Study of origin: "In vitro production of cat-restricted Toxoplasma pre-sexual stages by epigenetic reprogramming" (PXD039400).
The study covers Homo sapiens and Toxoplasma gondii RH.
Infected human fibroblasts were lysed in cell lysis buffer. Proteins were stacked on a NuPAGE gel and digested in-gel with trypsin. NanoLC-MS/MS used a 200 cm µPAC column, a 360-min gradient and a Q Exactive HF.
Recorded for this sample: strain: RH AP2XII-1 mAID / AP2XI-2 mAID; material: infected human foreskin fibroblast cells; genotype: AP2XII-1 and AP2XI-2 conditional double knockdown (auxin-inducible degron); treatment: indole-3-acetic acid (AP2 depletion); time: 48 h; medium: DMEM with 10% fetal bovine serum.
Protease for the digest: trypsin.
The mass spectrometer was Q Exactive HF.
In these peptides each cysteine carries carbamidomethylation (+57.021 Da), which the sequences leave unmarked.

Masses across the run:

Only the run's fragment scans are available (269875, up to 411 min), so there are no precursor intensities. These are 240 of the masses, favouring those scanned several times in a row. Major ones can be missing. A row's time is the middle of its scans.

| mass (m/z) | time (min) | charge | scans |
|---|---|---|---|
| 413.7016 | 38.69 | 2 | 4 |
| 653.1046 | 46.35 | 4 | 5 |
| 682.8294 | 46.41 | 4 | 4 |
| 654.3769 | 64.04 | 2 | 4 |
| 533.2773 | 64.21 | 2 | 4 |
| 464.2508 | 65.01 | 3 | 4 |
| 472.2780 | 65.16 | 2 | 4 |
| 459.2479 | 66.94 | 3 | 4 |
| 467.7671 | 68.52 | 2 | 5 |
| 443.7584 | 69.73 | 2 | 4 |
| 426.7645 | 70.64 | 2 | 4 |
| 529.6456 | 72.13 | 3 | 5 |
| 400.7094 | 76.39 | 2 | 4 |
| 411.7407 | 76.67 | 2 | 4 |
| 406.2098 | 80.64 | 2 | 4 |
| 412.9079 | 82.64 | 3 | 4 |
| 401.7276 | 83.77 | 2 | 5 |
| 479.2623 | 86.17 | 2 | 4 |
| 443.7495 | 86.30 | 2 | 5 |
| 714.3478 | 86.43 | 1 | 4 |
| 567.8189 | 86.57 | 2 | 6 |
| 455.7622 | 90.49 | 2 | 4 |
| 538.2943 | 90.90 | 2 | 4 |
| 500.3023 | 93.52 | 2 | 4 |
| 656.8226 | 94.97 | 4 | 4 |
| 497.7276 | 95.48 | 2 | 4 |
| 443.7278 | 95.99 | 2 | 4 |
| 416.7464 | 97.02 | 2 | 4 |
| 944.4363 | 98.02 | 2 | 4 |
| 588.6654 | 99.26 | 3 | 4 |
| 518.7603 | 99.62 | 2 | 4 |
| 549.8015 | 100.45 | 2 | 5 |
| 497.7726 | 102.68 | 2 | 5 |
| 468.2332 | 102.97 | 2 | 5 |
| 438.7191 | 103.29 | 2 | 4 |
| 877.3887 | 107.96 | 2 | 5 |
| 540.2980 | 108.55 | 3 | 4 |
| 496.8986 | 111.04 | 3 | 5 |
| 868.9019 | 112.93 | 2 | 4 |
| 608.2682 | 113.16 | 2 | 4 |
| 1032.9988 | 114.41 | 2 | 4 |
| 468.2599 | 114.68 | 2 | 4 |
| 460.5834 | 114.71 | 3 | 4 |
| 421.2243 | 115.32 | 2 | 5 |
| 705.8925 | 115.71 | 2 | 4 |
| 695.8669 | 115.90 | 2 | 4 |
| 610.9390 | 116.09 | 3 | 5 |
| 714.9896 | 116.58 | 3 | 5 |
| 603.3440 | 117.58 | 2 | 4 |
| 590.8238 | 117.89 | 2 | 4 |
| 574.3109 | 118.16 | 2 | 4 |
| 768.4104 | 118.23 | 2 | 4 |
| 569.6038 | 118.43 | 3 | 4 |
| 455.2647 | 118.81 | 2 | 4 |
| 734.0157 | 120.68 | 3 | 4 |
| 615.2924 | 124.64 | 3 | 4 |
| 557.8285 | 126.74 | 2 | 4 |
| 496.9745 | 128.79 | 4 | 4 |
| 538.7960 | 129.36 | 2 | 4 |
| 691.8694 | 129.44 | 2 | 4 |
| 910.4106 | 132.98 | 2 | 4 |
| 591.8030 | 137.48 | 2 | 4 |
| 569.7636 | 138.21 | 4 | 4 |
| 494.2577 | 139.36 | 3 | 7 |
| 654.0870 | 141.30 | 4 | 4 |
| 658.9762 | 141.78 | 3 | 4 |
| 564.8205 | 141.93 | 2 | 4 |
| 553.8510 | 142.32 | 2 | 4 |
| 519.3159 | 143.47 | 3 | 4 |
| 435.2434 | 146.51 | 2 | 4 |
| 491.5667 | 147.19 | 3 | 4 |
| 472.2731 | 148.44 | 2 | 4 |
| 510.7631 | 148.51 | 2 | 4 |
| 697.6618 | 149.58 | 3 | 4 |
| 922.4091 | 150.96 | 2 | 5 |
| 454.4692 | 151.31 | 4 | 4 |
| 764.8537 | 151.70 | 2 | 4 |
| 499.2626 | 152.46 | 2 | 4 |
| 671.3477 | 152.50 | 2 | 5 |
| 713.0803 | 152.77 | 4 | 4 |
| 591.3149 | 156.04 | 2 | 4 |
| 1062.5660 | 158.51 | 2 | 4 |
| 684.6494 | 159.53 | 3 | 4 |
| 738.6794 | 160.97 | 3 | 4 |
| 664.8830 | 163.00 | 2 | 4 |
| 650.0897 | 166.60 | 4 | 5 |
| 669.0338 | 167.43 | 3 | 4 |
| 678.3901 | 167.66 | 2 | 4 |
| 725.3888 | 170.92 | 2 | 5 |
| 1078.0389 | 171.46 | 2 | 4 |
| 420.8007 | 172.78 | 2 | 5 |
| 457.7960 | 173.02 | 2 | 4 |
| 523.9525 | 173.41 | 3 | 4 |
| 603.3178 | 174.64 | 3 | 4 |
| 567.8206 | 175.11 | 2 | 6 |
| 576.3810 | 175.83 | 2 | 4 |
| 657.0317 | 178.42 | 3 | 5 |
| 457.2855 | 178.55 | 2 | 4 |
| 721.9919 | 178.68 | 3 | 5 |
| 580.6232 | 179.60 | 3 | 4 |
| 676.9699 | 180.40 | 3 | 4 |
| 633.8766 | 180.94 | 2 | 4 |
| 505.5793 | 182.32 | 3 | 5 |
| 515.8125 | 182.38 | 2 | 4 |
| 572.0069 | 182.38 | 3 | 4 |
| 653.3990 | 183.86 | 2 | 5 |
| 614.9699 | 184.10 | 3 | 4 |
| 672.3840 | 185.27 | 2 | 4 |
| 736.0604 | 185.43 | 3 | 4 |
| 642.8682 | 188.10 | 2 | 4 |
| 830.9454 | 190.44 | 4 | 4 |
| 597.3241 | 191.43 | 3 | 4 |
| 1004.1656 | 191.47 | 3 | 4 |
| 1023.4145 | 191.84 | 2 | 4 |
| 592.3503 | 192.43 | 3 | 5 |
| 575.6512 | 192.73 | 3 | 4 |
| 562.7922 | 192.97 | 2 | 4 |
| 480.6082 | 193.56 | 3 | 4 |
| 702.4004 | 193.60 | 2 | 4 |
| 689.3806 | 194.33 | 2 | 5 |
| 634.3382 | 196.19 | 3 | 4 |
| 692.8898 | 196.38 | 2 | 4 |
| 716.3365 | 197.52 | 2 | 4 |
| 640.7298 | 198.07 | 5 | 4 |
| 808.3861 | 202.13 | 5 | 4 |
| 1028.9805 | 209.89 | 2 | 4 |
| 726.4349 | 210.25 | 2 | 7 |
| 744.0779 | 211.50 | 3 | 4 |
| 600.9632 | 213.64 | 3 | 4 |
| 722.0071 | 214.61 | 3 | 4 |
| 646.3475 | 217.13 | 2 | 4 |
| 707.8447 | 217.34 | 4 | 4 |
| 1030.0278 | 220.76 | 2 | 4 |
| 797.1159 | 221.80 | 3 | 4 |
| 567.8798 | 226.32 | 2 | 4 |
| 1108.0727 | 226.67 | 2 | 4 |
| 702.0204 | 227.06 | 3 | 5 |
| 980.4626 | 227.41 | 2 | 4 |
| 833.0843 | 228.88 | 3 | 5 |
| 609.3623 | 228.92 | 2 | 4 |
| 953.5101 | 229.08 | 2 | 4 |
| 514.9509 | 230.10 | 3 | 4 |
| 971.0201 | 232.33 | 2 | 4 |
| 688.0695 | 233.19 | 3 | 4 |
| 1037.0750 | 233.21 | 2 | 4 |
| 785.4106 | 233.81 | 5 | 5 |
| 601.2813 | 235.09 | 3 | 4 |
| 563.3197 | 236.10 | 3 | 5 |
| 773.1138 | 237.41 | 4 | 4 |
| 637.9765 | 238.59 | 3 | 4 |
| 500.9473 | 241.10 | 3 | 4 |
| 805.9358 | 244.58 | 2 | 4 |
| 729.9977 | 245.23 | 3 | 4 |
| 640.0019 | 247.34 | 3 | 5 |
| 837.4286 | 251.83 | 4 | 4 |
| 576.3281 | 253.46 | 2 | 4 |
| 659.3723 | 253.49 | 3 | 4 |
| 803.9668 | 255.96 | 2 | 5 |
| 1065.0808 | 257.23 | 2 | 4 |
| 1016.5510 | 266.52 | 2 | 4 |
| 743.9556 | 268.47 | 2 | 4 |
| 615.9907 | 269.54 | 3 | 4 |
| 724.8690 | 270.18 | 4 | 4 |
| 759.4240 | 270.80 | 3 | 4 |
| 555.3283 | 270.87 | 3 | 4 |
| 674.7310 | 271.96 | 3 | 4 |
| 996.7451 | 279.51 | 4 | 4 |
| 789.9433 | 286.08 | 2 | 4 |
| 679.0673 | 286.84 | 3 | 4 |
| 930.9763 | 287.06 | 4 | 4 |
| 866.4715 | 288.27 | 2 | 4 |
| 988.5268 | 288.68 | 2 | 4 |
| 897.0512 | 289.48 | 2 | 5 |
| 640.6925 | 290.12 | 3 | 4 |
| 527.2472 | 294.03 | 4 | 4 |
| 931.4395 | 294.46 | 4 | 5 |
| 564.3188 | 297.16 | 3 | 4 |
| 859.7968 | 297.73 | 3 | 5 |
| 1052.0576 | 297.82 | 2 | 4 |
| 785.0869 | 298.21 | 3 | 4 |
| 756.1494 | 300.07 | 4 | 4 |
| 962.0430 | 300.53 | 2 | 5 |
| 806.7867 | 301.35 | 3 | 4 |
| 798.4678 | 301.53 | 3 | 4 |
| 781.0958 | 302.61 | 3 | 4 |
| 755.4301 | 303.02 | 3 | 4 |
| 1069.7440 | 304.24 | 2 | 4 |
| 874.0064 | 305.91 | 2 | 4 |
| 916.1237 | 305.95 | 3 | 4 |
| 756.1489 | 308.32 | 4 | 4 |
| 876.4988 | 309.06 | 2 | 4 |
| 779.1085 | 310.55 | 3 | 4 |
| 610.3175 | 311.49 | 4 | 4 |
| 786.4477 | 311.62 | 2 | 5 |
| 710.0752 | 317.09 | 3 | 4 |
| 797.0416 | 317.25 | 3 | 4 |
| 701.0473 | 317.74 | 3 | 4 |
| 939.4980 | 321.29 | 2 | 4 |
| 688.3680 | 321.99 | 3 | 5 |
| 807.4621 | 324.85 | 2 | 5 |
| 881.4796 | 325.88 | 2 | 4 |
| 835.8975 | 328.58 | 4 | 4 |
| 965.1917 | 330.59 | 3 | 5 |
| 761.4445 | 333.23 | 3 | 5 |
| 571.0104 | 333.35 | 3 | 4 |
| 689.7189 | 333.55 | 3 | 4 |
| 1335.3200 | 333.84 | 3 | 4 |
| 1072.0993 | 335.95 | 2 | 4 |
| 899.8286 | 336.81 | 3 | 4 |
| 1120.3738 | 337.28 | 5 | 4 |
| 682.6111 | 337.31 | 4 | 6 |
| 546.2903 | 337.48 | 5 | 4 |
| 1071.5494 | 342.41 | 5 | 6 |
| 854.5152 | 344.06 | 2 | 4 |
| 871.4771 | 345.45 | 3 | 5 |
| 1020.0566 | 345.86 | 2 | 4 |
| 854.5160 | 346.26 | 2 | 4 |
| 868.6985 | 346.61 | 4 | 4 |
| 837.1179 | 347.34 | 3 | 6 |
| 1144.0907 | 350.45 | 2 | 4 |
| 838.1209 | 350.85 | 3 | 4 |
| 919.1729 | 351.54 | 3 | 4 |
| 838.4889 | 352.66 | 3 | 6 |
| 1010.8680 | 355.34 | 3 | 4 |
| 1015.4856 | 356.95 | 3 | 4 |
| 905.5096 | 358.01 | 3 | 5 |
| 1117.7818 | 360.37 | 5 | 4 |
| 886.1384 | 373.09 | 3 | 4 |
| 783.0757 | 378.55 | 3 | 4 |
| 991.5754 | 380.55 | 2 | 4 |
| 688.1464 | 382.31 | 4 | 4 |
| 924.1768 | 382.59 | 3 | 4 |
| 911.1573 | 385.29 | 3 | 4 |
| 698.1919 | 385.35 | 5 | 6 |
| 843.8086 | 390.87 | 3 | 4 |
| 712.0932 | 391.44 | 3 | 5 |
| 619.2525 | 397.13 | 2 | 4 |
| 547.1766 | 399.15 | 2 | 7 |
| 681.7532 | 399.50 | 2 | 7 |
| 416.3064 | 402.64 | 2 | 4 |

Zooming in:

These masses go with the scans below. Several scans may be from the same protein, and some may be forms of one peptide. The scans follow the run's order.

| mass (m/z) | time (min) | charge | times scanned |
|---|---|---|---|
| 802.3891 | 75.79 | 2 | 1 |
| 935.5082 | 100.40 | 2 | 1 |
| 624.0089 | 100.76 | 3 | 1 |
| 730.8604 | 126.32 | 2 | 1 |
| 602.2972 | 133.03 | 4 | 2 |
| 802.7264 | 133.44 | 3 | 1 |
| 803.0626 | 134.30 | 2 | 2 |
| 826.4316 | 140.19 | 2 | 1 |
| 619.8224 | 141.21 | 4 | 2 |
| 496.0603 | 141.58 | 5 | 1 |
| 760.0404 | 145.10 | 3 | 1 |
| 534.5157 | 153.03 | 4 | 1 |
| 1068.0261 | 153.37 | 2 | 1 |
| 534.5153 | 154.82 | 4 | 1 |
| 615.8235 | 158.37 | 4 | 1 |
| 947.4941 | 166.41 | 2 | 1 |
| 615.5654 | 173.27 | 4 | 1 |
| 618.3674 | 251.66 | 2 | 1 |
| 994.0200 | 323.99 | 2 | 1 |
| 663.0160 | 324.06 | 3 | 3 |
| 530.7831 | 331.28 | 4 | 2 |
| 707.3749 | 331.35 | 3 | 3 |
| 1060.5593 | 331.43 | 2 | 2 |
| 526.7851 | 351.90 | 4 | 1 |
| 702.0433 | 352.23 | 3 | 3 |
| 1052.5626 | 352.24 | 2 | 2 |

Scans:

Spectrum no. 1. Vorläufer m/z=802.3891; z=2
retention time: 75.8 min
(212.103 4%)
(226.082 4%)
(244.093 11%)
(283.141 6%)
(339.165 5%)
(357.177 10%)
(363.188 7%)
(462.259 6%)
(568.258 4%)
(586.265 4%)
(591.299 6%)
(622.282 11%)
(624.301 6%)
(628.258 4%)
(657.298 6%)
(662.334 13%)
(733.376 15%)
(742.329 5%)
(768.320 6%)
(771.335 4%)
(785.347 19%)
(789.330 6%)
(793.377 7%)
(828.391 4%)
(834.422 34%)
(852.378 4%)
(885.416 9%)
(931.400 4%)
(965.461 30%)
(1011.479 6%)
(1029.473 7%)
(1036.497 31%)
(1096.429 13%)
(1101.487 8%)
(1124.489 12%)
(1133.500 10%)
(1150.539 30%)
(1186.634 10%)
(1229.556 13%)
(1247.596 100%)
Peak identities:
  1247.596 y12
  834.422 y8
  1036.497 y10
  965.461 y9
  1150.539 y11
  733.376 y7
  662.334 y6
  244.093 b2
  622.282 b6-NH3
  357.177 b3
  363.188 y3
  793.377 p-H2O^2
  462.259 y4
  591.299 y5
  283.141 int PNA
  624.301 y12^2
  339.165 b3-H2O
  586.265 int PNAMTA
  212.103 int PN
  226.082 b2-H2O
First choice: QDLPNAMTAAEVTDK [99%]

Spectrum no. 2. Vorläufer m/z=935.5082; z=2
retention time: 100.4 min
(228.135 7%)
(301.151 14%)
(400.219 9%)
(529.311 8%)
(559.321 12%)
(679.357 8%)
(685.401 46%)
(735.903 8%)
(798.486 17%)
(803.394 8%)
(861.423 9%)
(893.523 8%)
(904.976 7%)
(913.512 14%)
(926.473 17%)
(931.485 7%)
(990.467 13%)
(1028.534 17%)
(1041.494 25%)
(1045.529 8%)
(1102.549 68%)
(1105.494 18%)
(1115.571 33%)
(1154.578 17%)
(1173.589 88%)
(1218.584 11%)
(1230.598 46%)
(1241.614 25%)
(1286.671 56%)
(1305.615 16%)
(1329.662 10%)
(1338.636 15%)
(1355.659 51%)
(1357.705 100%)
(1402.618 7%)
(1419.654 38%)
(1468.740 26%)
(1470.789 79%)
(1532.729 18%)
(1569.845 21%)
Peak identities:
  1357.705 y13
  1173.589 y11
  1470.789 y14
  1102.549 y10
  1286.671 y12
  301.151 b3
  559.321 y5
  400.219 b4
  679.357 y13^2
  1045.529 y9
  735.903 y14^2
  803.394 y7
  931.485 y8
First choice: SNVVIALAGNKEDLAAER [99%]

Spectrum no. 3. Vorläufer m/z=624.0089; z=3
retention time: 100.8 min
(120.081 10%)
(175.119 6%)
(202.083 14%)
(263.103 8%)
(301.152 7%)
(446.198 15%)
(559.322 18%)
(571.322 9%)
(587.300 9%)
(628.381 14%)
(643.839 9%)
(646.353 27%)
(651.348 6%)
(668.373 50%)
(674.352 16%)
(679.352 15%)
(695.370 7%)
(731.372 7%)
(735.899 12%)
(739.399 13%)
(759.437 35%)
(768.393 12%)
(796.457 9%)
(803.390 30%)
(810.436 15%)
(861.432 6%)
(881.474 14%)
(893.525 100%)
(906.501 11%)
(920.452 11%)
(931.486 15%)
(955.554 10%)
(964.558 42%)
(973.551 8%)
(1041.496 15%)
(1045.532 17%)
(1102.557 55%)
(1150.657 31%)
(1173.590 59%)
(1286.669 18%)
The same neutral mass as scan 2, in a different charge state and at about the same time. Shared peaks include scan 2's y7, y8, y9, y10, y11, y12, y13^2 and y14^2.
Peak identities:
  1173.590 y11
  1102.557 y10
  803.390 y7
  559.322 y5
  1286.669 y12
  1045.532 y9
  674.352 y6
  931.486 y8
  679.352 y13^2
  202.083 b2
  739.399 b15-H2O^2
  735.899 y14^2
  587.300 y11^2
  643.839 y12^2
  301.152 b3
  175.119 y1
First choice: SNVVIALAGNKEDLAAER [99%]

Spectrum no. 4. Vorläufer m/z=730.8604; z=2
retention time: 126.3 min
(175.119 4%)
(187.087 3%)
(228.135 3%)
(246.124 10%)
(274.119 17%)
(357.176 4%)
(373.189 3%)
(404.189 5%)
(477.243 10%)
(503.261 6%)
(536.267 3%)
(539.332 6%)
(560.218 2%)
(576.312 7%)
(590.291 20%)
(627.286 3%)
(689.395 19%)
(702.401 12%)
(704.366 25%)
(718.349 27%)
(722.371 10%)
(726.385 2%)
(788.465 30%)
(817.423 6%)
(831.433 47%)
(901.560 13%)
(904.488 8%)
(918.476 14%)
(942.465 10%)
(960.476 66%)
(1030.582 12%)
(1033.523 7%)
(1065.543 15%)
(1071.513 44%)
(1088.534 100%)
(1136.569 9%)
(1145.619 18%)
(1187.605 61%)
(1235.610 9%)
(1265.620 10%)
Peak identities:
  1088.534 y9
  960.476 y8
  1187.605 y10
  831.433 y7
  1071.513 y9-NH3
  718.349 y6
  590.291 y5
  274.119 b2
  246.124 a2
  942.465 y8-H2O
  503.261 y4
  404.189 y3
  175.119 y1
  357.176 int VQE
  228.135 int VQ
  373.189 b3
First choice: SWVQELQSVNDR [99%]

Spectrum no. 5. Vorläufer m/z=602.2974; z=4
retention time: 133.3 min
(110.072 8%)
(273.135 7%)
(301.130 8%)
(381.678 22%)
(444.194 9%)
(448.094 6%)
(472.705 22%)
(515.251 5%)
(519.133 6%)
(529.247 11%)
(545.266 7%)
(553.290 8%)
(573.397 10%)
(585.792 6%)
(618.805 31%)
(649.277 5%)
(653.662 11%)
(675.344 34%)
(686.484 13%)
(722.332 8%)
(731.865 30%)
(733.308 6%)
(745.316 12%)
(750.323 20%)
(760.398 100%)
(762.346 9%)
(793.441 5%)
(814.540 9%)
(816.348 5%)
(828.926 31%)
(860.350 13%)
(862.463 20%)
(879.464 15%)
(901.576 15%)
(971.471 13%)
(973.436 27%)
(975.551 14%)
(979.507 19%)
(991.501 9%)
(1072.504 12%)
Peak identities:
  760.398 y13^2
  675.344 y11^2
  618.805 y10^2
  828.926 y14^2
  973.436 y8-NH3
  472.705 b8^2
  381.678 y6^2
  750.323 b6
  860.350 y7-NH3
  971.471 y17-NH3^2
  1072.504 y9-NH3
  745.316 y6-NH3
  653.662 y17^3
  529.247 b9^2
  444.194 b7^2
  762.346 y6
  301.130 b2
  110.072 immonium H
  545.266 y9^2
  273.135 a2
  585.792 b10^2
  649.277 b5
First choice: HYFSNTHGLIFVIDSNDRDR [99%]

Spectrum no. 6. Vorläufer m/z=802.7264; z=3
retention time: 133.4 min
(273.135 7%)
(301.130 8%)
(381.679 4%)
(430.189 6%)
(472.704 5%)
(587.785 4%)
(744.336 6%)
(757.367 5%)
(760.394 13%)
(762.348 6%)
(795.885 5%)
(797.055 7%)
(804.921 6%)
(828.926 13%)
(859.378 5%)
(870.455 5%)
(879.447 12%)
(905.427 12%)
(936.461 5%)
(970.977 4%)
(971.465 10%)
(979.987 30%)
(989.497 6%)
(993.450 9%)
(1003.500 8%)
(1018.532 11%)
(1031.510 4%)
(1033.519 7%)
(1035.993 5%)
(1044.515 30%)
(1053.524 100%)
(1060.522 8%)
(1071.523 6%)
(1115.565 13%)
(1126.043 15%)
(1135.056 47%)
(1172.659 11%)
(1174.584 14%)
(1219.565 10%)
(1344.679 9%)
The same neutral mass as scan 5, in a different charge state and at about the same time. Shared peaks include that scan's b2, b8^2, y6, y6^2, y13^2 and y14^2.
Peak identities:
  1053.524 y18^2
  1135.056 y19^2
  979.987 y17^2
  1044.515 y18-H2O^2
  1126.043 y19-H2O^2
  828.926 y14^2
  760.394 y13^2
  879.447 y15^2
  971.465 y17-NH3^2
  1219.565 y10-NH3
  301.130 b2
  797.055 p-NH3^3
  273.135 a2
  1071.523 y9-H2O
  744.336 y6-H2O
  762.348 y6
  430.189 b3-H2O
  870.455 y15-H2O^2
  936.461 y16^2
  472.704 b8^2
  970.977 y17-H2O^2
  381.679 y6^2
First choice: HYFSNTHGLIFVIDSNDRDR [90%]

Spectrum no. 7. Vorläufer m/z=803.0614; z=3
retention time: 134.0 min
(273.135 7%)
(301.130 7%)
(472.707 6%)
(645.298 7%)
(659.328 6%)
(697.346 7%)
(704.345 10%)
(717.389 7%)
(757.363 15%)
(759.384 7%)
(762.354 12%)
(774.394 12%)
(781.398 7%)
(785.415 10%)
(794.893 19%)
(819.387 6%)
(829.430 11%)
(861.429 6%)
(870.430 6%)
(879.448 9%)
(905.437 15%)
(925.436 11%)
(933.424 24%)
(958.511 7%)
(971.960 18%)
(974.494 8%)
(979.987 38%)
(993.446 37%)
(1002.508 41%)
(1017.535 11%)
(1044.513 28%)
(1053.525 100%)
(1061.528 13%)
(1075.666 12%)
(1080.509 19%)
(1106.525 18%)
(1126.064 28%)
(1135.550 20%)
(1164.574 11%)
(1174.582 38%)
Peak identities:
  1053.525 y18^2
  979.987 y17^2
  1044.513 y18-H2O^2
  1126.064 y19-H2O^2
  971.960 b17-H2O^2
  762.354 y6
  879.448 y15^2
  301.130 b2
  273.135 a2
  870.430 y15-H2O^2
  472.707 b8^2
  659.328 b11^2
First choice: HYFSNTHGLIFVIDSNDRDR as its M+1 isotope [90%]

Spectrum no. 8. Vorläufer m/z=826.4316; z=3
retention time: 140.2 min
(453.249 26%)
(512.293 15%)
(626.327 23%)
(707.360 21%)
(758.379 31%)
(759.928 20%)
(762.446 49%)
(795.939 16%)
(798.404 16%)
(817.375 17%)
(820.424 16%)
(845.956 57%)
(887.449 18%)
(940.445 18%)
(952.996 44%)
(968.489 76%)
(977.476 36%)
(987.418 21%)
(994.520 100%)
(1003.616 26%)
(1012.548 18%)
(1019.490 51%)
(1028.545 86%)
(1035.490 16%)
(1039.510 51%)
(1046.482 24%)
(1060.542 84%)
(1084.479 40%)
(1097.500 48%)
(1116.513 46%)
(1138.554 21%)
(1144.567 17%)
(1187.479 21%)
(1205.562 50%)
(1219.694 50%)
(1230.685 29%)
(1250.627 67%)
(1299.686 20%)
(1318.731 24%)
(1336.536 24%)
Peak identities:
  1028.545 y19-CH4SO^2
  1060.542 y19^2
  845.956 y15^2
  1219.694 y10
  762.446 y6
  1003.616 y8
  759.928 y13^2
  820.424 p-NH3^3
  512.293 y4
First choice: QDLPNAM[Oxidation]TAAEVTDKLHLHSIR as its M+1 isotope [90%]

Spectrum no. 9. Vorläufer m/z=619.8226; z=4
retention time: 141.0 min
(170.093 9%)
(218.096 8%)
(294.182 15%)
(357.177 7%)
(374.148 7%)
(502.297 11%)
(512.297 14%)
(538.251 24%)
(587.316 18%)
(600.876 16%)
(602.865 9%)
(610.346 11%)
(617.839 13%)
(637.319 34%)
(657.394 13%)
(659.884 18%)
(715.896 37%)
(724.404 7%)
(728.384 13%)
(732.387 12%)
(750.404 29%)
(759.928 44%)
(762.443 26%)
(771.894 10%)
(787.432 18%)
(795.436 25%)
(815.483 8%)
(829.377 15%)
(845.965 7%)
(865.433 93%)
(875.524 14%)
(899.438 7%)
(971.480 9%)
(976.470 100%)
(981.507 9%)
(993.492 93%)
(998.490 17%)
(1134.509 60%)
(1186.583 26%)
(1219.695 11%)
Peak identities:
  759.928 y13^2
  715.896 y12-NH3^2
  762.443 y6
  795.436 y14^2
  659.884 y11^2
  875.524 y7
  512.297 y4
  1219.695 y10
  610.346 y10^2
  845.965 y15^2
  724.404 y12^2
  357.177 b3
First choice: QDLPNAM[Oxidation]TAAEVTDKLHLHSIR [90%]

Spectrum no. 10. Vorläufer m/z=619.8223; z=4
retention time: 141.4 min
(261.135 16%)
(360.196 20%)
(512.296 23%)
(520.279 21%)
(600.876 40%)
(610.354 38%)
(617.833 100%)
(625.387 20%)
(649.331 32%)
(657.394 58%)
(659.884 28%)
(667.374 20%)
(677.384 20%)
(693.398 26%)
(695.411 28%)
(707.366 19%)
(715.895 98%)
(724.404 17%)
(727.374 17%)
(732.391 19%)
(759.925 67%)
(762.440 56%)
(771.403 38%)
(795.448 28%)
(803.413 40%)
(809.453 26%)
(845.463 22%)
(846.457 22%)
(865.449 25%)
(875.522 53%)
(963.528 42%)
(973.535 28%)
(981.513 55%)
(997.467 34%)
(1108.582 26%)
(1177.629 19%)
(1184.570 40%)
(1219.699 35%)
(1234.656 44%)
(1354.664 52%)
The same precursor as scan 9 and at about the same time. The peaks in common include scan 9's y6, y7, y10, y10^2, y11^2, y12^2, y13^2 and y14^2.
Peak identities:
  715.895 y12-NH3^2
  759.925 y13^2
  762.440 y6
  875.522 y7
  610.354 y10^2
  1219.699 y10
  659.884 y11^2
  795.448 y14^2
  1108.582 y20-NH3^2
  512.296 y4
  625.387 y5
  707.366 y19^3
  724.404 y12^2
First choice: QDLPNAM[Oxidation]TAAEVTDKLHLHSIR [90%]

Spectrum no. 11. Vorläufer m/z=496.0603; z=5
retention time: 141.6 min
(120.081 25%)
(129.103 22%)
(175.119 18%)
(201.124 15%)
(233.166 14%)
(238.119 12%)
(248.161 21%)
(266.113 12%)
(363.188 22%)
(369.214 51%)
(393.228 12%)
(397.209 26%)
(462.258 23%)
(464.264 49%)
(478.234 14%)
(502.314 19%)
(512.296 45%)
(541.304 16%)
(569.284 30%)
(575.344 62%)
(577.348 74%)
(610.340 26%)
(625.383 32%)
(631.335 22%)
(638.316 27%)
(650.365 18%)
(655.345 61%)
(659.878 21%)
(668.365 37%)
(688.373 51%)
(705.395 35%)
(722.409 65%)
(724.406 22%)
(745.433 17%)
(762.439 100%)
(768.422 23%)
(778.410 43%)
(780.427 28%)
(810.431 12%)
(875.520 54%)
The same neutral mass as scan 9, at another charge. The peaks in common include that scan's y4, y6, y7, y11^2 and y12^2.
Peak identities:
  762.439 y6
  875.520 y7
  512.296 y4
  625.383 y5
  724.406 y12^2
  659.878 y11^2
  502.314 y8^2
  175.119 y1
First choice: QDLPNAM[Oxidation]TAAEVTDKLHLHSIR [90%]
Likely co-fragmented peptide: VLKPDDIQLAFAR/3 at m/z 495.95, with y3 393.228, y4 464.264, y5 577.348, b6 668.365

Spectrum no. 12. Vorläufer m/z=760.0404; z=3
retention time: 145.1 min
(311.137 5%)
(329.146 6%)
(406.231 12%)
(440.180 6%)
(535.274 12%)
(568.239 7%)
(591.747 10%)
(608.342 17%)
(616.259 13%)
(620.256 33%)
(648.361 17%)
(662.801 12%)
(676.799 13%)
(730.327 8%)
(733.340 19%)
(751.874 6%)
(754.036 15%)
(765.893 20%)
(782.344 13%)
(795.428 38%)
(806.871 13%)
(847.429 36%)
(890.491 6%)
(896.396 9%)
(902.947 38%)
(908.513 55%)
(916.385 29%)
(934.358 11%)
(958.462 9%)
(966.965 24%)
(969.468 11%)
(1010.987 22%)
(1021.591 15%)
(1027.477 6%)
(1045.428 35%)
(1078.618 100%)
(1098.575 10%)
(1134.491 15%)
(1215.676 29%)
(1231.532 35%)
Peak identities:
  1078.618 y10
  908.513 y8
  795.428 y7
  902.947 y16-NH3^2
  847.429 y15^2
  1045.428 b9-H2O
  620.256 b11-H2O^2
  916.385 b8-H2O
  1215.676 y11
  966.965 y17-NH3^2
  765.893 y14^2
  733.340 b13-H2O^2
  648.361 y6
  608.342 y11^2
  754.036 p-H2O^3
  1021.591 y9
  676.799 b12-H2O^2
  806.871 b14-H2O^2
  406.231 y4
  535.274 y5
  591.747 b10-H2O^2
  568.239 b5-NH3
  329.146 b3
  440.180 b4-NH3
  311.137 b3-H2O
First choice: QEAQQYADEHGILFLETSAK [99%]

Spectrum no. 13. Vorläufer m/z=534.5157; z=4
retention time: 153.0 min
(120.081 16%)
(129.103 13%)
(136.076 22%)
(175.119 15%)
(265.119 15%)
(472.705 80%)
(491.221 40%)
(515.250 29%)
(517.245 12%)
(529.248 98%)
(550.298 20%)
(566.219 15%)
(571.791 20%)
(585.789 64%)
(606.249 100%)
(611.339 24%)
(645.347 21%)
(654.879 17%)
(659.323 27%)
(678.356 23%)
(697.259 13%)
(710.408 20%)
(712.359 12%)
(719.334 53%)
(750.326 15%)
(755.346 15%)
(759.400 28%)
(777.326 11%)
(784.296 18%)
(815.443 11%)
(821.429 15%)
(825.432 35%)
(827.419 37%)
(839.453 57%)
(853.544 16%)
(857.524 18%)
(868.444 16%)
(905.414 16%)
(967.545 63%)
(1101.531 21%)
Relative to scan 5, the neutral mass is about 271.13 Da lighter. Shared peaks include scan 5's b6, b8^2, b9^2 and b10^2. Moved by the same mass: that scan's y6 to 491.221 (y4 here).
Peak identities:
  606.249 y5
  529.248 b9^2
  472.705 b8^2
  585.789 b10^2
  719.334 y6
  491.221 y4
  659.323 b11^2
  136.076 immonium Y
  120.081 immonium F
  175.119 y1
  750.326 b6
First choice: HYFSNTHGLIFVIDSNDR [99%]

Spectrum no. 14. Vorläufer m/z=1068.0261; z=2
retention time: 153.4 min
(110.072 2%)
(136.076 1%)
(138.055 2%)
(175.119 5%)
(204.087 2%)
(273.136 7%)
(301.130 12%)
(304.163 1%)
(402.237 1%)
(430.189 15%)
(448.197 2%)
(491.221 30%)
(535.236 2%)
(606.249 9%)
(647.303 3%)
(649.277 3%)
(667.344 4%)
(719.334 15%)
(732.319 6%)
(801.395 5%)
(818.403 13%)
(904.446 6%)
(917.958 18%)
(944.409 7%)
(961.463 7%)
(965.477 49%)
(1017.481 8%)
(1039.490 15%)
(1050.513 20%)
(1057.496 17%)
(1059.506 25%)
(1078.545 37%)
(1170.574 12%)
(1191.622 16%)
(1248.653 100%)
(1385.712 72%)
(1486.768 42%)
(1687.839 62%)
Same neutral mass as scan 13, at another charge and at about the same time. Shared peaks include scan 13's y1, y4, y5 and y6.
Peak identities:
  1248.653 y11
  1385.712 y12
  1687.839 y15
  965.477 y8
  1486.768 y13
  1078.545 y9
  491.221 y4
  1059.506 p-NH3^2
  917.958 y16^2
  1057.496 b9
  1191.622 y10
  719.334 y6
  430.189 b3-H2O
  1039.490 b9-H2O
  818.403 y7
  301.130 b2
  1170.574 b10
  606.249 y5
  273.136 a2
  944.409 b8
  732.319 b6-H2O
  175.119 y1
  649.277 b5
  535.236 b4
  448.197 b3
  110.072 immonium H
  136.076 immonium Y
First choice: HYFSNTHGLIFVIDSNDR [99%]

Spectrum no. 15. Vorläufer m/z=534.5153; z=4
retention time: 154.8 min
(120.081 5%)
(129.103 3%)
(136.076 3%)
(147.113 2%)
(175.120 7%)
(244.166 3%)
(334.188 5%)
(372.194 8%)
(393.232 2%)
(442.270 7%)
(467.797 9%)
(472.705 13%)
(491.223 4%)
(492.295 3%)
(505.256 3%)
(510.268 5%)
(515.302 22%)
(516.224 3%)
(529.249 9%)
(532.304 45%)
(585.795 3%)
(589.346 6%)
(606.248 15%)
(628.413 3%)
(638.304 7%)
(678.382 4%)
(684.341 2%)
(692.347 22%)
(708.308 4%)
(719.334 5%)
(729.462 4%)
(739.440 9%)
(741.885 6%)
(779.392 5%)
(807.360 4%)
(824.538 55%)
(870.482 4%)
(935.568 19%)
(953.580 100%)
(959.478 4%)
Same precursor as scan 13, but 2 min later. Recurring here: scan 13's b8^2, b9^2, b10^2, y1, y4, y5 and y6.
Peak identities:
  606.248 y5
  472.705 b8^2
  529.249 b9^2
  175.120 y1
  719.334 y6
  120.081 immonium F
  491.223 y4
  585.795 b10^2
  136.076 immonium Y
First choice: HYFSNTHGLIFVIDSNDR [90%]

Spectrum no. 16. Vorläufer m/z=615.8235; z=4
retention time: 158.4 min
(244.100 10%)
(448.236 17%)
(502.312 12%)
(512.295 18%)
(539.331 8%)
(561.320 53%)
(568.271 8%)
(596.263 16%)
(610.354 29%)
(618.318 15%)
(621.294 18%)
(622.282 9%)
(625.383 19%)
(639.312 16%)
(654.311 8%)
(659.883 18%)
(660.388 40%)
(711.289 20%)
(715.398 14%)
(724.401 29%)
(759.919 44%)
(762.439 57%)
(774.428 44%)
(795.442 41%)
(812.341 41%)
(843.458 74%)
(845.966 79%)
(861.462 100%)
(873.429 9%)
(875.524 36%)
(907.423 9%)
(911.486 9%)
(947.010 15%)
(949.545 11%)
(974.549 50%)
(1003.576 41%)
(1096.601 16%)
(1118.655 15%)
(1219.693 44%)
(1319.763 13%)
Against scan 10, this peptide measures about 16.00 Da lighter. The peaks in common include that scan's y6, y7, y10, y10^2, y11^2, y12^2, y13^2 and y14^2.
Peak identities:
  845.966 y15^2
  762.439 y6
  759.919 y13^2
  1219.693 y10
  795.442 y14^2
  875.524 y7
  610.354 y10^2
  724.401 y12^2
  625.383 y5
  512.295 y4
  621.294 b6-H2O
  659.883 y11^2
  639.312 b6
  1118.655 y9
  947.010 y17^2
  715.398 y12-H2O^2
  502.312 y8^2
  911.486 y16^2
  622.282 b6-NH3
  568.271 b5
First choice: QDLPNAMTAAEVTDKLHLHSIR [99%]
Likely co-fragmented peptide: EELSNVLAAMR/2 at m/z 616.82, with y4 448.236, y5 561.320, y6 660.388, y7 774.428, y8 861.462, y9 974.549

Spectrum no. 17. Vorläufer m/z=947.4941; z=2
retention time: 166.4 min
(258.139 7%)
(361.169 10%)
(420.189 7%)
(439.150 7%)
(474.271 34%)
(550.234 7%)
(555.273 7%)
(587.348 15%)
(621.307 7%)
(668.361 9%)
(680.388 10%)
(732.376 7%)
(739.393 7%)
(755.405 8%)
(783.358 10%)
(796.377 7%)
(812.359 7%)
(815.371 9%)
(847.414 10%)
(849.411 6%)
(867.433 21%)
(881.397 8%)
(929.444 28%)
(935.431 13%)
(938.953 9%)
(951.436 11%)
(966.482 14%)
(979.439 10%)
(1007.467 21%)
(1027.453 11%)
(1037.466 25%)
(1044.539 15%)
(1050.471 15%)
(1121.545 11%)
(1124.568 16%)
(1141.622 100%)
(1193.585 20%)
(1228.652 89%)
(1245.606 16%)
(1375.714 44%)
Peak identities:
  1141.622 y10
  1228.652 y11
  1375.714 y12
  474.271 y4
  587.348 y5
  979.439 b9
  668.361 int PEQSLI
  555.273 int PEQSL
  420.189 int SANF
First choice: VSANFFSPEQSLIAQQK [90%]

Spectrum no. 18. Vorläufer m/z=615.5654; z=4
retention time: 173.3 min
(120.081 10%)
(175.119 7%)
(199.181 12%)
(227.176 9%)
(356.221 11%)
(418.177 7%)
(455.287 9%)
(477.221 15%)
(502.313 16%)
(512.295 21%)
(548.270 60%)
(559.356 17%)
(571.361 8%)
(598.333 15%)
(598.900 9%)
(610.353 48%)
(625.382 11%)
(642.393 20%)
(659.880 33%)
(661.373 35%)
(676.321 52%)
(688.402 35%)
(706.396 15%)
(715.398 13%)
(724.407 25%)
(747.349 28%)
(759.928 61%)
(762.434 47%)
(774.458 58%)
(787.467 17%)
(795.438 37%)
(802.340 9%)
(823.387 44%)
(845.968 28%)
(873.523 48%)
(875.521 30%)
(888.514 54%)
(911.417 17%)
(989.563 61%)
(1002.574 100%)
Compared with scan 10, the neutral mass is about 17.03 Da lighter. Shared peaks include that scan's y5, y6, y7, y10^2, y11^2, y12^2, y13^2 and y14^2.
Peak identities:
  759.928 y13^2
  610.353 y10^2
  762.434 y6
  795.438 y14^2
  659.880 y11^2
  875.521 y7
  845.968 y15^2
  724.407 y12^2
  512.295 y4
  502.313 y8^2
  715.398 y12-H2O^2
  625.382 y5
  175.119 y1
First choice: [Gln->pyro-Glu]-QDLPNAM[Oxidation]TAAEVTDKLHLHSIR [99%]
Likely co-fragmented peptide: LLEVIILQCK/2 at m/z 614.87, with b2 227.176, b3 356.221, b4 455.287, y5 661.373, y6 774.458, y7 873.523, y8 1002.574

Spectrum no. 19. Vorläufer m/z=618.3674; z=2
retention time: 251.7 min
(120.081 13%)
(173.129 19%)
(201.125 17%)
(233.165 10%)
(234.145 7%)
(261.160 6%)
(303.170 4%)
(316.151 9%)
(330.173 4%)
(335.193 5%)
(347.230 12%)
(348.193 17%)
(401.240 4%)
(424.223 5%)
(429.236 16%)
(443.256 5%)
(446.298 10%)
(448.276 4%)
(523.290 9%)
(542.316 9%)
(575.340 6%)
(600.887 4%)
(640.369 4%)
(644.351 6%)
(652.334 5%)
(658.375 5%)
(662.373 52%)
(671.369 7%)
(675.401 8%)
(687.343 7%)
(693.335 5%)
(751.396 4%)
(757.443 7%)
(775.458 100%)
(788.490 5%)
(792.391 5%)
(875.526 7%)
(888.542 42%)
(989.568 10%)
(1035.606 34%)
Peak identities:
  775.458 y7
  662.373 y6
  888.542 y8
  1035.606 y9
  173.129 a2
  201.125 b2
  348.193 b3
  429.236 int LSEV
  120.081 immonium F
  347.230 y3
  446.298 y4
  233.165 int LF-CO
  316.151 int SEV
  757.443 y7-H2O
  234.145 y2
  575.340 y5
  261.160 int LF
First choice: SLFLLSEVISK [99%]

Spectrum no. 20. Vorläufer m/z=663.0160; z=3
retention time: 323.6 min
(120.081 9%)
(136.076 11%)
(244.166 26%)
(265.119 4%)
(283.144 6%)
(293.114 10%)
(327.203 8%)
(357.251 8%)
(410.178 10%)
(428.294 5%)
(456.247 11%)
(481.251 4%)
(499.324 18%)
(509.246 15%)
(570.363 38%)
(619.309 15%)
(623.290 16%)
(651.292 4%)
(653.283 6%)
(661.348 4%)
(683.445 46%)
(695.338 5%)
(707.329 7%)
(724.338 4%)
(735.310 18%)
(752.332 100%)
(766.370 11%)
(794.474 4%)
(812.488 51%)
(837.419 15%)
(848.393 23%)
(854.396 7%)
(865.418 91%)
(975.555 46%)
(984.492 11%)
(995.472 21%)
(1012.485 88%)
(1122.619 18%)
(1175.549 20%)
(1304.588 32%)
Peak identities:
  752.332 b7
  865.418 b8
  1012.485 b9
  812.488 y8
  975.555 y9
  683.445 y7
  570.363 y6
  1304.588 b11
  244.166 y2
  848.393 b8-NH3
  1175.549 b10
  735.310 b7-NH3
  499.324 y5
  1122.619 y10
  623.290 b6
  509.246 b5
  837.419 a8
  456.247 int VNEL
  136.076 immonium Y
  984.492 a9
  293.114 int YE
  410.178 b4
  120.081 immonium F
  357.251 y3
  327.203 int IAAA
  265.119 int YE-CO
  794.474 y8-H2O
  481.251 a5
  724.338 a7
First choice: TGHNVNELFYEIAAALPK [99%]

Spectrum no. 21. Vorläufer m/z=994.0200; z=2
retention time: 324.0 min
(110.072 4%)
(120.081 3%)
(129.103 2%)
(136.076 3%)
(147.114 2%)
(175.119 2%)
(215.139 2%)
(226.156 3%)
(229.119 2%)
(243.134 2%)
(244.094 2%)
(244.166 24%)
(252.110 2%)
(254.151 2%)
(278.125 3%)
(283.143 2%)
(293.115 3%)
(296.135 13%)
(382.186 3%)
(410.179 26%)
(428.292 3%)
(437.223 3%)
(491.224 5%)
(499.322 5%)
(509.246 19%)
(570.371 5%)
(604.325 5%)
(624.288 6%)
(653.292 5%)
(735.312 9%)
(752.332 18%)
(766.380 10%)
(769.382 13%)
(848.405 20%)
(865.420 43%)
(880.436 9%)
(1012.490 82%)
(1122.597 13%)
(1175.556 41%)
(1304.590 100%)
The same neutral mass as scan 20, in a different charge state and at about the same time. Shared peaks include scan 20's b7, b8, b9, b10, b11, y2, y5 and y6.
Peak identities:
  1304.590 b11
  1012.490 b9
  865.420 b8
  1175.556 b10
  410.179 b4
  244.166 y2
  848.405 b8-NH3
  509.246 b5
  752.332 b7
  296.135 b3
  735.312 b7-NH3
  499.322 y5
  570.371 y6
  110.072 immonium H
  428.292 y4
  226.156 y2-H2O
  382.186 a4
  293.115 int YE
  136.076 immonium Y
  120.081 immonium F
  278.125 b3-H2O
  252.110 int HN
  129.103 y1-H2O
  147.114 y1
  244.094 int NE
  243.134 int EL
  215.139 int EL-CO
First choice: TGHNVNELFYEIAAALPK [99%]

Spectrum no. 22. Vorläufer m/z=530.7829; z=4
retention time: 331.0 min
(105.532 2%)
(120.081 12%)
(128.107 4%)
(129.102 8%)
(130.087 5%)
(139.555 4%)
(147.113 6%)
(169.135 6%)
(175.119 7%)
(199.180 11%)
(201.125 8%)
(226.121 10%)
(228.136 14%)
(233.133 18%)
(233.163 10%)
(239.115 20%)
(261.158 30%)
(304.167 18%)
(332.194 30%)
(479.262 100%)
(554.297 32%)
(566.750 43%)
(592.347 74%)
Peak identities:
  479.262 y4
  592.347 y5
  566.750 b9^2
  332.194 y3
  261.158 y2
  233.133 a2
  228.136 int LN
  120.081 immonium F
  129.102 y1-H2O
  147.113 y1
  130.087 y1-NH3
First choice: M[Oxidation]LNEDELRDAVLLIFANK [90%]

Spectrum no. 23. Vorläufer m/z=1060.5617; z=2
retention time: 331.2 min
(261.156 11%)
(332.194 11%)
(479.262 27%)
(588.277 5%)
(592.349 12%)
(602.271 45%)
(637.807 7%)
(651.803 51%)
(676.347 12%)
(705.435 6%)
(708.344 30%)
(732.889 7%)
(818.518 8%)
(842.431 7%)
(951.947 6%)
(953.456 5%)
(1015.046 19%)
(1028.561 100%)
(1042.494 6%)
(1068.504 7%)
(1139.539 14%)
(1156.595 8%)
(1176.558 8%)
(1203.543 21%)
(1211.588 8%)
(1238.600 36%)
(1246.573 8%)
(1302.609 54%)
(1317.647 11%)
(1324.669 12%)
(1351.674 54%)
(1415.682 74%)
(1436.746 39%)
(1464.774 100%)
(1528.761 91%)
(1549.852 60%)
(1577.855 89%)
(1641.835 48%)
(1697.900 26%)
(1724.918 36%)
Same neutral mass as scan 22, in a different charge state and at about the same time. The peaks in common include scan 22's y2, y3, y4 and y5.
Peak identities:
  1028.561 p-CH4SO^2
  1464.774 b13-CH4SO
  1528.761 b13
  1577.855 b14-CH4SO
  1415.682 b12
  1302.609 b11
  651.803 b11^2
  1641.835 b14
  602.271 b10^2
  1238.600 b11-CH4SO
  1724.918 b15-CH4SO
  708.344 b12^2
  479.262 y4
  1203.543 b10
  1139.539 b10-CH4SO
  592.349 y5
  261.156 y2
  332.194 y3
  818.518 y7
  1068.504 b9-CH4SO
  705.435 y6
First choice: M[Oxidation]LNEDELRDAVLLIFANK [90%]

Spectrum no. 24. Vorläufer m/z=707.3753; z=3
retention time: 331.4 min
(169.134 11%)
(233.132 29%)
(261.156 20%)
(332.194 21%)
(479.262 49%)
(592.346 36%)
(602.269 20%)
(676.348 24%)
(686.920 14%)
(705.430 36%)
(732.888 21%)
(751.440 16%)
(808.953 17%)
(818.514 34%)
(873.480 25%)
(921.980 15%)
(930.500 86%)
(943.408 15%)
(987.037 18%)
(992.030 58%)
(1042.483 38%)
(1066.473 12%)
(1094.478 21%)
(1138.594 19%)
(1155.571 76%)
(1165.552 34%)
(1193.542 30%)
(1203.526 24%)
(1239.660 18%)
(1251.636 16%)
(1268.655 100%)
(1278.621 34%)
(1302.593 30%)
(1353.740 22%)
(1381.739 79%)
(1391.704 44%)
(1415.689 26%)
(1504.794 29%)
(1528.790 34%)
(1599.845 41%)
The same neutral mass as scan 22, in a different charge state and at about the same time. The peaks in common include scan 22's y2, y3, y4 and y5.
Peak identities:
  479.262 y4
  705.430 y6
  592.346 y5
  1528.790 b13
  818.514 y7
  1302.593 b11
  233.132 a2
  1415.689 b12
  873.480 y15^2
  1203.526 b10
  332.194 y3
  602.269 b10^2
  261.156 y2
  987.037 y17^2
  808.953 y14^2
  751.440 y13^2
  921.980 b16-NH3^2
  686.920 y12^2
First choice: M[Oxidation]LNEDELRDAVLLIFANK [99%]

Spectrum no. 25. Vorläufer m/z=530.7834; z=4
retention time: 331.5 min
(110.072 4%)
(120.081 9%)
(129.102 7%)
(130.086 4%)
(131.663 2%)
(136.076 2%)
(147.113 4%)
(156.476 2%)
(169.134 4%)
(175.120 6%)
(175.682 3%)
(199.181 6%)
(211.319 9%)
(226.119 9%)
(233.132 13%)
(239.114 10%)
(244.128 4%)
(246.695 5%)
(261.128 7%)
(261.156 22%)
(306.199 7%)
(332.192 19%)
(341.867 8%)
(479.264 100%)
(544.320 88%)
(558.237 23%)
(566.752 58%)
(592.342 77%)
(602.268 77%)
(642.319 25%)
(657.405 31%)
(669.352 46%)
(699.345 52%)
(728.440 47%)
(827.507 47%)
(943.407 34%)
The same neutral mass as scan 24, in a different charge state and at about the same time. The peaks in common include that scan's b10^2, y2, y3, y4 and y5.
Peak identities:
  479.264 y4
  592.342 y5
  602.268 b10^2
  566.752 b9^2
  699.345 b12-H2O^2
  558.237 b9-NH3^2
  261.156 y2
  332.192 y3
  233.132 a2
  120.081 immonium F
  129.102 y1-H2O
  261.128 b2
  244.128 y2-NH3
  130.086 y1-NH3
  147.113 y1
First choice: M[Oxidation]LNEDELRDAVLLIFANK [90%]

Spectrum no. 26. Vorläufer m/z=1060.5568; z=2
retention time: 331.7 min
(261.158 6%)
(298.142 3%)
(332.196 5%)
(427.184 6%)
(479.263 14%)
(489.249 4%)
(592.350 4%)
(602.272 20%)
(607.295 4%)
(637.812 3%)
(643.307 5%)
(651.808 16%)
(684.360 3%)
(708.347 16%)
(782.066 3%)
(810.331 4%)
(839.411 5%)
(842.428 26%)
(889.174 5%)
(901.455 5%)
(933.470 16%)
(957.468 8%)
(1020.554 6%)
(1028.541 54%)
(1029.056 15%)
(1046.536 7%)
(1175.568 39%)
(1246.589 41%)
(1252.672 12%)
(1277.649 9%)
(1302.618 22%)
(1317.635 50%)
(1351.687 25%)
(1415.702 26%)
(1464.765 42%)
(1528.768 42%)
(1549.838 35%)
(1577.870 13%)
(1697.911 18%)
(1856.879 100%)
The same neutral mass as scan 22, in a different charge state. Recurring here: scan 22's y2, y3, y4 and y5.
Peak identities:
  1528.768 b13
  1415.702 b12
  1351.687 b12-CH4SO
  1302.618 b11
  602.272 b10^2
  651.808 b11^2
  708.347 b12^2
  479.263 y4
  1577.870 b14-CH4SO
  261.158 y2
  332.196 y3
  592.350 y5
First choice: M[Oxidation]LNEDELRDAVLLIFANK [90%]

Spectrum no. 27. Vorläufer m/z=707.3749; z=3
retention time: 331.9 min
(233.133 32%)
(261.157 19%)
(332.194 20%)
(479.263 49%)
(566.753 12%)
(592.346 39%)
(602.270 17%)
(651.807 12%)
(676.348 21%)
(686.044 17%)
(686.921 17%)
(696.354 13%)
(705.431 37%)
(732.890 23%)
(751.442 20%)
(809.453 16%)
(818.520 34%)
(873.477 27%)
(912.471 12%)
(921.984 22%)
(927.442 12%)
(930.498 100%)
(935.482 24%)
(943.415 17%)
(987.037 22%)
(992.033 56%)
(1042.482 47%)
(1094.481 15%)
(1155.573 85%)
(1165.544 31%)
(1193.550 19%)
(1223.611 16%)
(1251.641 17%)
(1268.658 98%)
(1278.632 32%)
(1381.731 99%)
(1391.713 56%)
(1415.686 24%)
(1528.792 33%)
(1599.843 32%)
The same neutral mass as scan 22, in a different charge state. The peaks in common include scan 22's b9^2, y2, y3, y4 and y5.
Peak identities:
  479.263 y4
  592.346 y5
  705.431 y6
  818.520 y7
  233.133 a2
  873.477 y15^2
  1415.686 b12
  987.037 y17^2
  332.194 y3
  751.442 y13^2
  261.157 y2
  686.921 y12^2
  686.044 p-CH4SO^3
  602.270 b10^2
  566.753 b9^2
  651.807 b11^2
First choice: M[Oxidation]LNEDELRDAVLLIFANK [99%]

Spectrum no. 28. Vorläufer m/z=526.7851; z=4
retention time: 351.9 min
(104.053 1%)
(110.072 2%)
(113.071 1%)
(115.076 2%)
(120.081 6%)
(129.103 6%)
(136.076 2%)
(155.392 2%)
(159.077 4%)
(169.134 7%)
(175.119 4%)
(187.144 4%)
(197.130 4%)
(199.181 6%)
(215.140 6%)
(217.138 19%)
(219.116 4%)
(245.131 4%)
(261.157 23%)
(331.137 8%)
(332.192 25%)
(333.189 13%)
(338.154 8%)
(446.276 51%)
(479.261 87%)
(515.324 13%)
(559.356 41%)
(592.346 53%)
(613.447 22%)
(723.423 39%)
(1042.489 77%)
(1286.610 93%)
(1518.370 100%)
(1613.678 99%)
Against scan 26, this peptide measures about 15.99 Da lighter. Shared peaks include that scan's y2, y3, y4 and y5. Shifted by that mass: that scan's b11 to 1286.610.
Peak identities:
  1286.610 b11
  479.261 y4
  592.346 y5
  332.192 y3
  261.157 y2
  217.138 a2
  120.081 immonium F
  129.103 y1-H2O
  245.131 b2
  104.053 immonium M
First choice: MLNEDELRDAVLLIFANK [90%]

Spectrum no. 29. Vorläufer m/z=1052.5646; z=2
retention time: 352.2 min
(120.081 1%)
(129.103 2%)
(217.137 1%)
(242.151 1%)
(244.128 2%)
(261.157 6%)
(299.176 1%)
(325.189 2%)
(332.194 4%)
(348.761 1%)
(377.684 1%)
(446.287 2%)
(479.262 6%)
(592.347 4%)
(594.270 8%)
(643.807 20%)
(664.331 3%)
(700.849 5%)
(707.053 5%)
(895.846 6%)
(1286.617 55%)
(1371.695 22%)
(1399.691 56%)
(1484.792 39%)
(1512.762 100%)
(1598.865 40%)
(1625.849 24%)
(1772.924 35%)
The same neutral mass as scan 28, at another charge and at about the same time. Recurring here: scan 28's b11, y2, y3, y4 and y5.
Peak identities:
  1512.762 b13
  1399.691 b12
  1286.617 b11
  1772.924 b15
  1625.849 b14
  1371.695 a12
  643.807 b11^2
  594.270 b10^2
  479.262 y4
  261.157 y2
  332.194 y3
  592.347 y5
  244.128 y2-NH3
  129.103 y1-H2O
  217.137 a2
  120.081 immonium F
First choice: MLNEDELRDAVLLIFANK [90%]

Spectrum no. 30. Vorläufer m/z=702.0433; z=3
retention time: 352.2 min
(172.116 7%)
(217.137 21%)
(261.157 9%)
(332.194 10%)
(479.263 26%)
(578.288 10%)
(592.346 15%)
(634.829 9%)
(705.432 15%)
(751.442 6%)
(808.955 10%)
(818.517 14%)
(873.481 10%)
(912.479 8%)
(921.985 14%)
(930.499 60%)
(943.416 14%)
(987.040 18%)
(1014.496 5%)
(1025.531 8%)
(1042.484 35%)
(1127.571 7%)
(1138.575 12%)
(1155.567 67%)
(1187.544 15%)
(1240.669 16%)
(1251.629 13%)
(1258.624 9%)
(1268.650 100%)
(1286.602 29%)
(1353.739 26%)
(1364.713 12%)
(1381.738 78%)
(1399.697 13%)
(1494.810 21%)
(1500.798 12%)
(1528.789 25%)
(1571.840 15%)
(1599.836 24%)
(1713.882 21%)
The same neutral mass as scan 28, at another charge and at about the same time. Recurring here: scan 28's b11, y2, y3, y4 and y5.
Peak identities:
  930.499 y16^2
  1286.602 b11
  479.263 y4
  217.137 a2
  987.040 y17^2
  705.432 y6
  1187.544 b10
  592.346 y5
  921.985 y16-NH3^2
  818.517 y7
  1399.697 b12
  873.481 y15^2
  808.955 y14^2
  332.194 y3
  261.157 y2
  751.442 y13^2
First choice: MLNEDELRDAVLLIFANK [99%]

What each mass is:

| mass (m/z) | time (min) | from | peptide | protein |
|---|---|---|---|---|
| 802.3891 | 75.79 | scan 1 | QDLPNAMTAAEVTDK | ADP-ribosylation factor (V5B319) |
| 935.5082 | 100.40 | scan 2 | SNVVIALAGNKEDLAAER | Rab 5 (B9QP57) |
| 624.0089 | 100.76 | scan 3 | SNVVIALAGNKEDLAAER | Rab 5 (B9QP57) |
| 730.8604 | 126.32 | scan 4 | SWVQELQSVNDR | Rab 5 (B9QP57) |
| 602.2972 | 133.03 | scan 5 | HYFSNTHGLIFVIDSNDRDR | ADP-ribosylation factor (V5B319) |
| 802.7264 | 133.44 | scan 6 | HYFSNTHGLIFVIDSNDRDR | ADP-ribosylation factor (V5B319) |
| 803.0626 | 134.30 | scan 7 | HYFSNTHGLIFVIDSNDRDR as its M+1 isotope | ADP-ribosylation factor (V5B319) |
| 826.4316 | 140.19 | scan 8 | QDLPNAM[Oxidation]TAAEVTDKLHLHSIR as its M+1 isotope | ADP-ribosylation factor (V5B319) |
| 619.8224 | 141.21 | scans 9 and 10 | QDLPNAM[Oxidation]TAAEVTDKLHLHSIR | ADP-ribosylation factor (V5B319) |
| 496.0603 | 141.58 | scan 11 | QDLPNAM[Oxidation]TAAEVTDKLHLHSIR | ADP-ribosylation factor (V5B319) |
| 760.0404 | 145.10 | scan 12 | QEAQQYADEHGILFLETSAK | Rab 5 (B9QP57) |
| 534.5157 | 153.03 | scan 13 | HYFSNTHGLIFVIDSNDR | ADP-ribosylation factor (V5B319) |
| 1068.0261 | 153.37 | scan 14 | HYFSNTHGLIFVIDSNDR | ADP-ribosylation factor (V5B319) |
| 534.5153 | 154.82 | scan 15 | HYFSNTHGLIFVIDSNDR | ADP-ribosylation factor (V5B319) |
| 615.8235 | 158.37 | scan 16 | QDLPNAMTAAEVTDKLHLHSIR | ADP-ribosylation factor (V5B319) |
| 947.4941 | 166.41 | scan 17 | VSANFFSPEQSLIAQQK | Kinesin heavy chain, putative (B6KDN4) |
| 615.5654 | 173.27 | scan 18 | [Gln->pyro-Glu]-QDLPNAM[Oxidation]TAAEVTDKLHLHSIR | ADP-ribosylation factor (V5B319) |
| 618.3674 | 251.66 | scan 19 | SLFLLSEVISK | Kinesin heavy chain, putative (B6KDN4) |
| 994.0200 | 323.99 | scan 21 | TGHNVNELFYEIAAALPK | Rab 5 (B9QP57) |
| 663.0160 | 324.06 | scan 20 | TGHNVNELFYEIAAALPK | Rab 5 (B9QP57) |
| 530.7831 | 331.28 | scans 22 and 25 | M[Oxidation]LNEDELRDAVLLIFANK | ADP-ribosylation factor (V5B319) |
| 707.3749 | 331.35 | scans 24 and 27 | M[Oxidation]LNEDELRDAVLLIFANK | ADP-ribosylation factor (V5B319) |
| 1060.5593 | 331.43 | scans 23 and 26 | M[Oxidation]LNEDELRDAVLLIFANK | ADP-ribosylation factor (V5B319) |
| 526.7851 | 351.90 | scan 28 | MLNEDELRDAVLLIFANK | ADP-ribosylation factor (V5B319) |
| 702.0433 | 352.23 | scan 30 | MLNEDELRDAVLLIFANK | ADP-ribosylation factor (V5B319) |
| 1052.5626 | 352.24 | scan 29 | MLNEDELRDAVLLIFANK | ADP-ribosylation factor (V5B319) |

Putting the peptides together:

- Scans 1, 5, 6, 7, 8, 9, 10, 11, 13, 14, 15, 16, 18, 22, 23, 24, 25, 26, 27, 28, 29 and 30: 5 peptides of ADP-ribosylation factor (BN1205_055320, V5B319, Toxoplasma gondii). These scans cover residues 80-99 and 110-149 of its 183 residues.
- Scans 2, 3, 4, 12, 20 and 21: 4 peptides of Rab 5 (BN1205_109320, B9QP57, Toxoplasma gondii). These scans cover residues 137-166 and 171-208 of its 241 residues.
- Scans 17 and 19: 2 peptides of Kinesin heavy chain, putative (BN1205_020810, B6KDN4, Toxoplasma gondii). These scans cover residues 358-368 and 444-460 of its 1641 residues.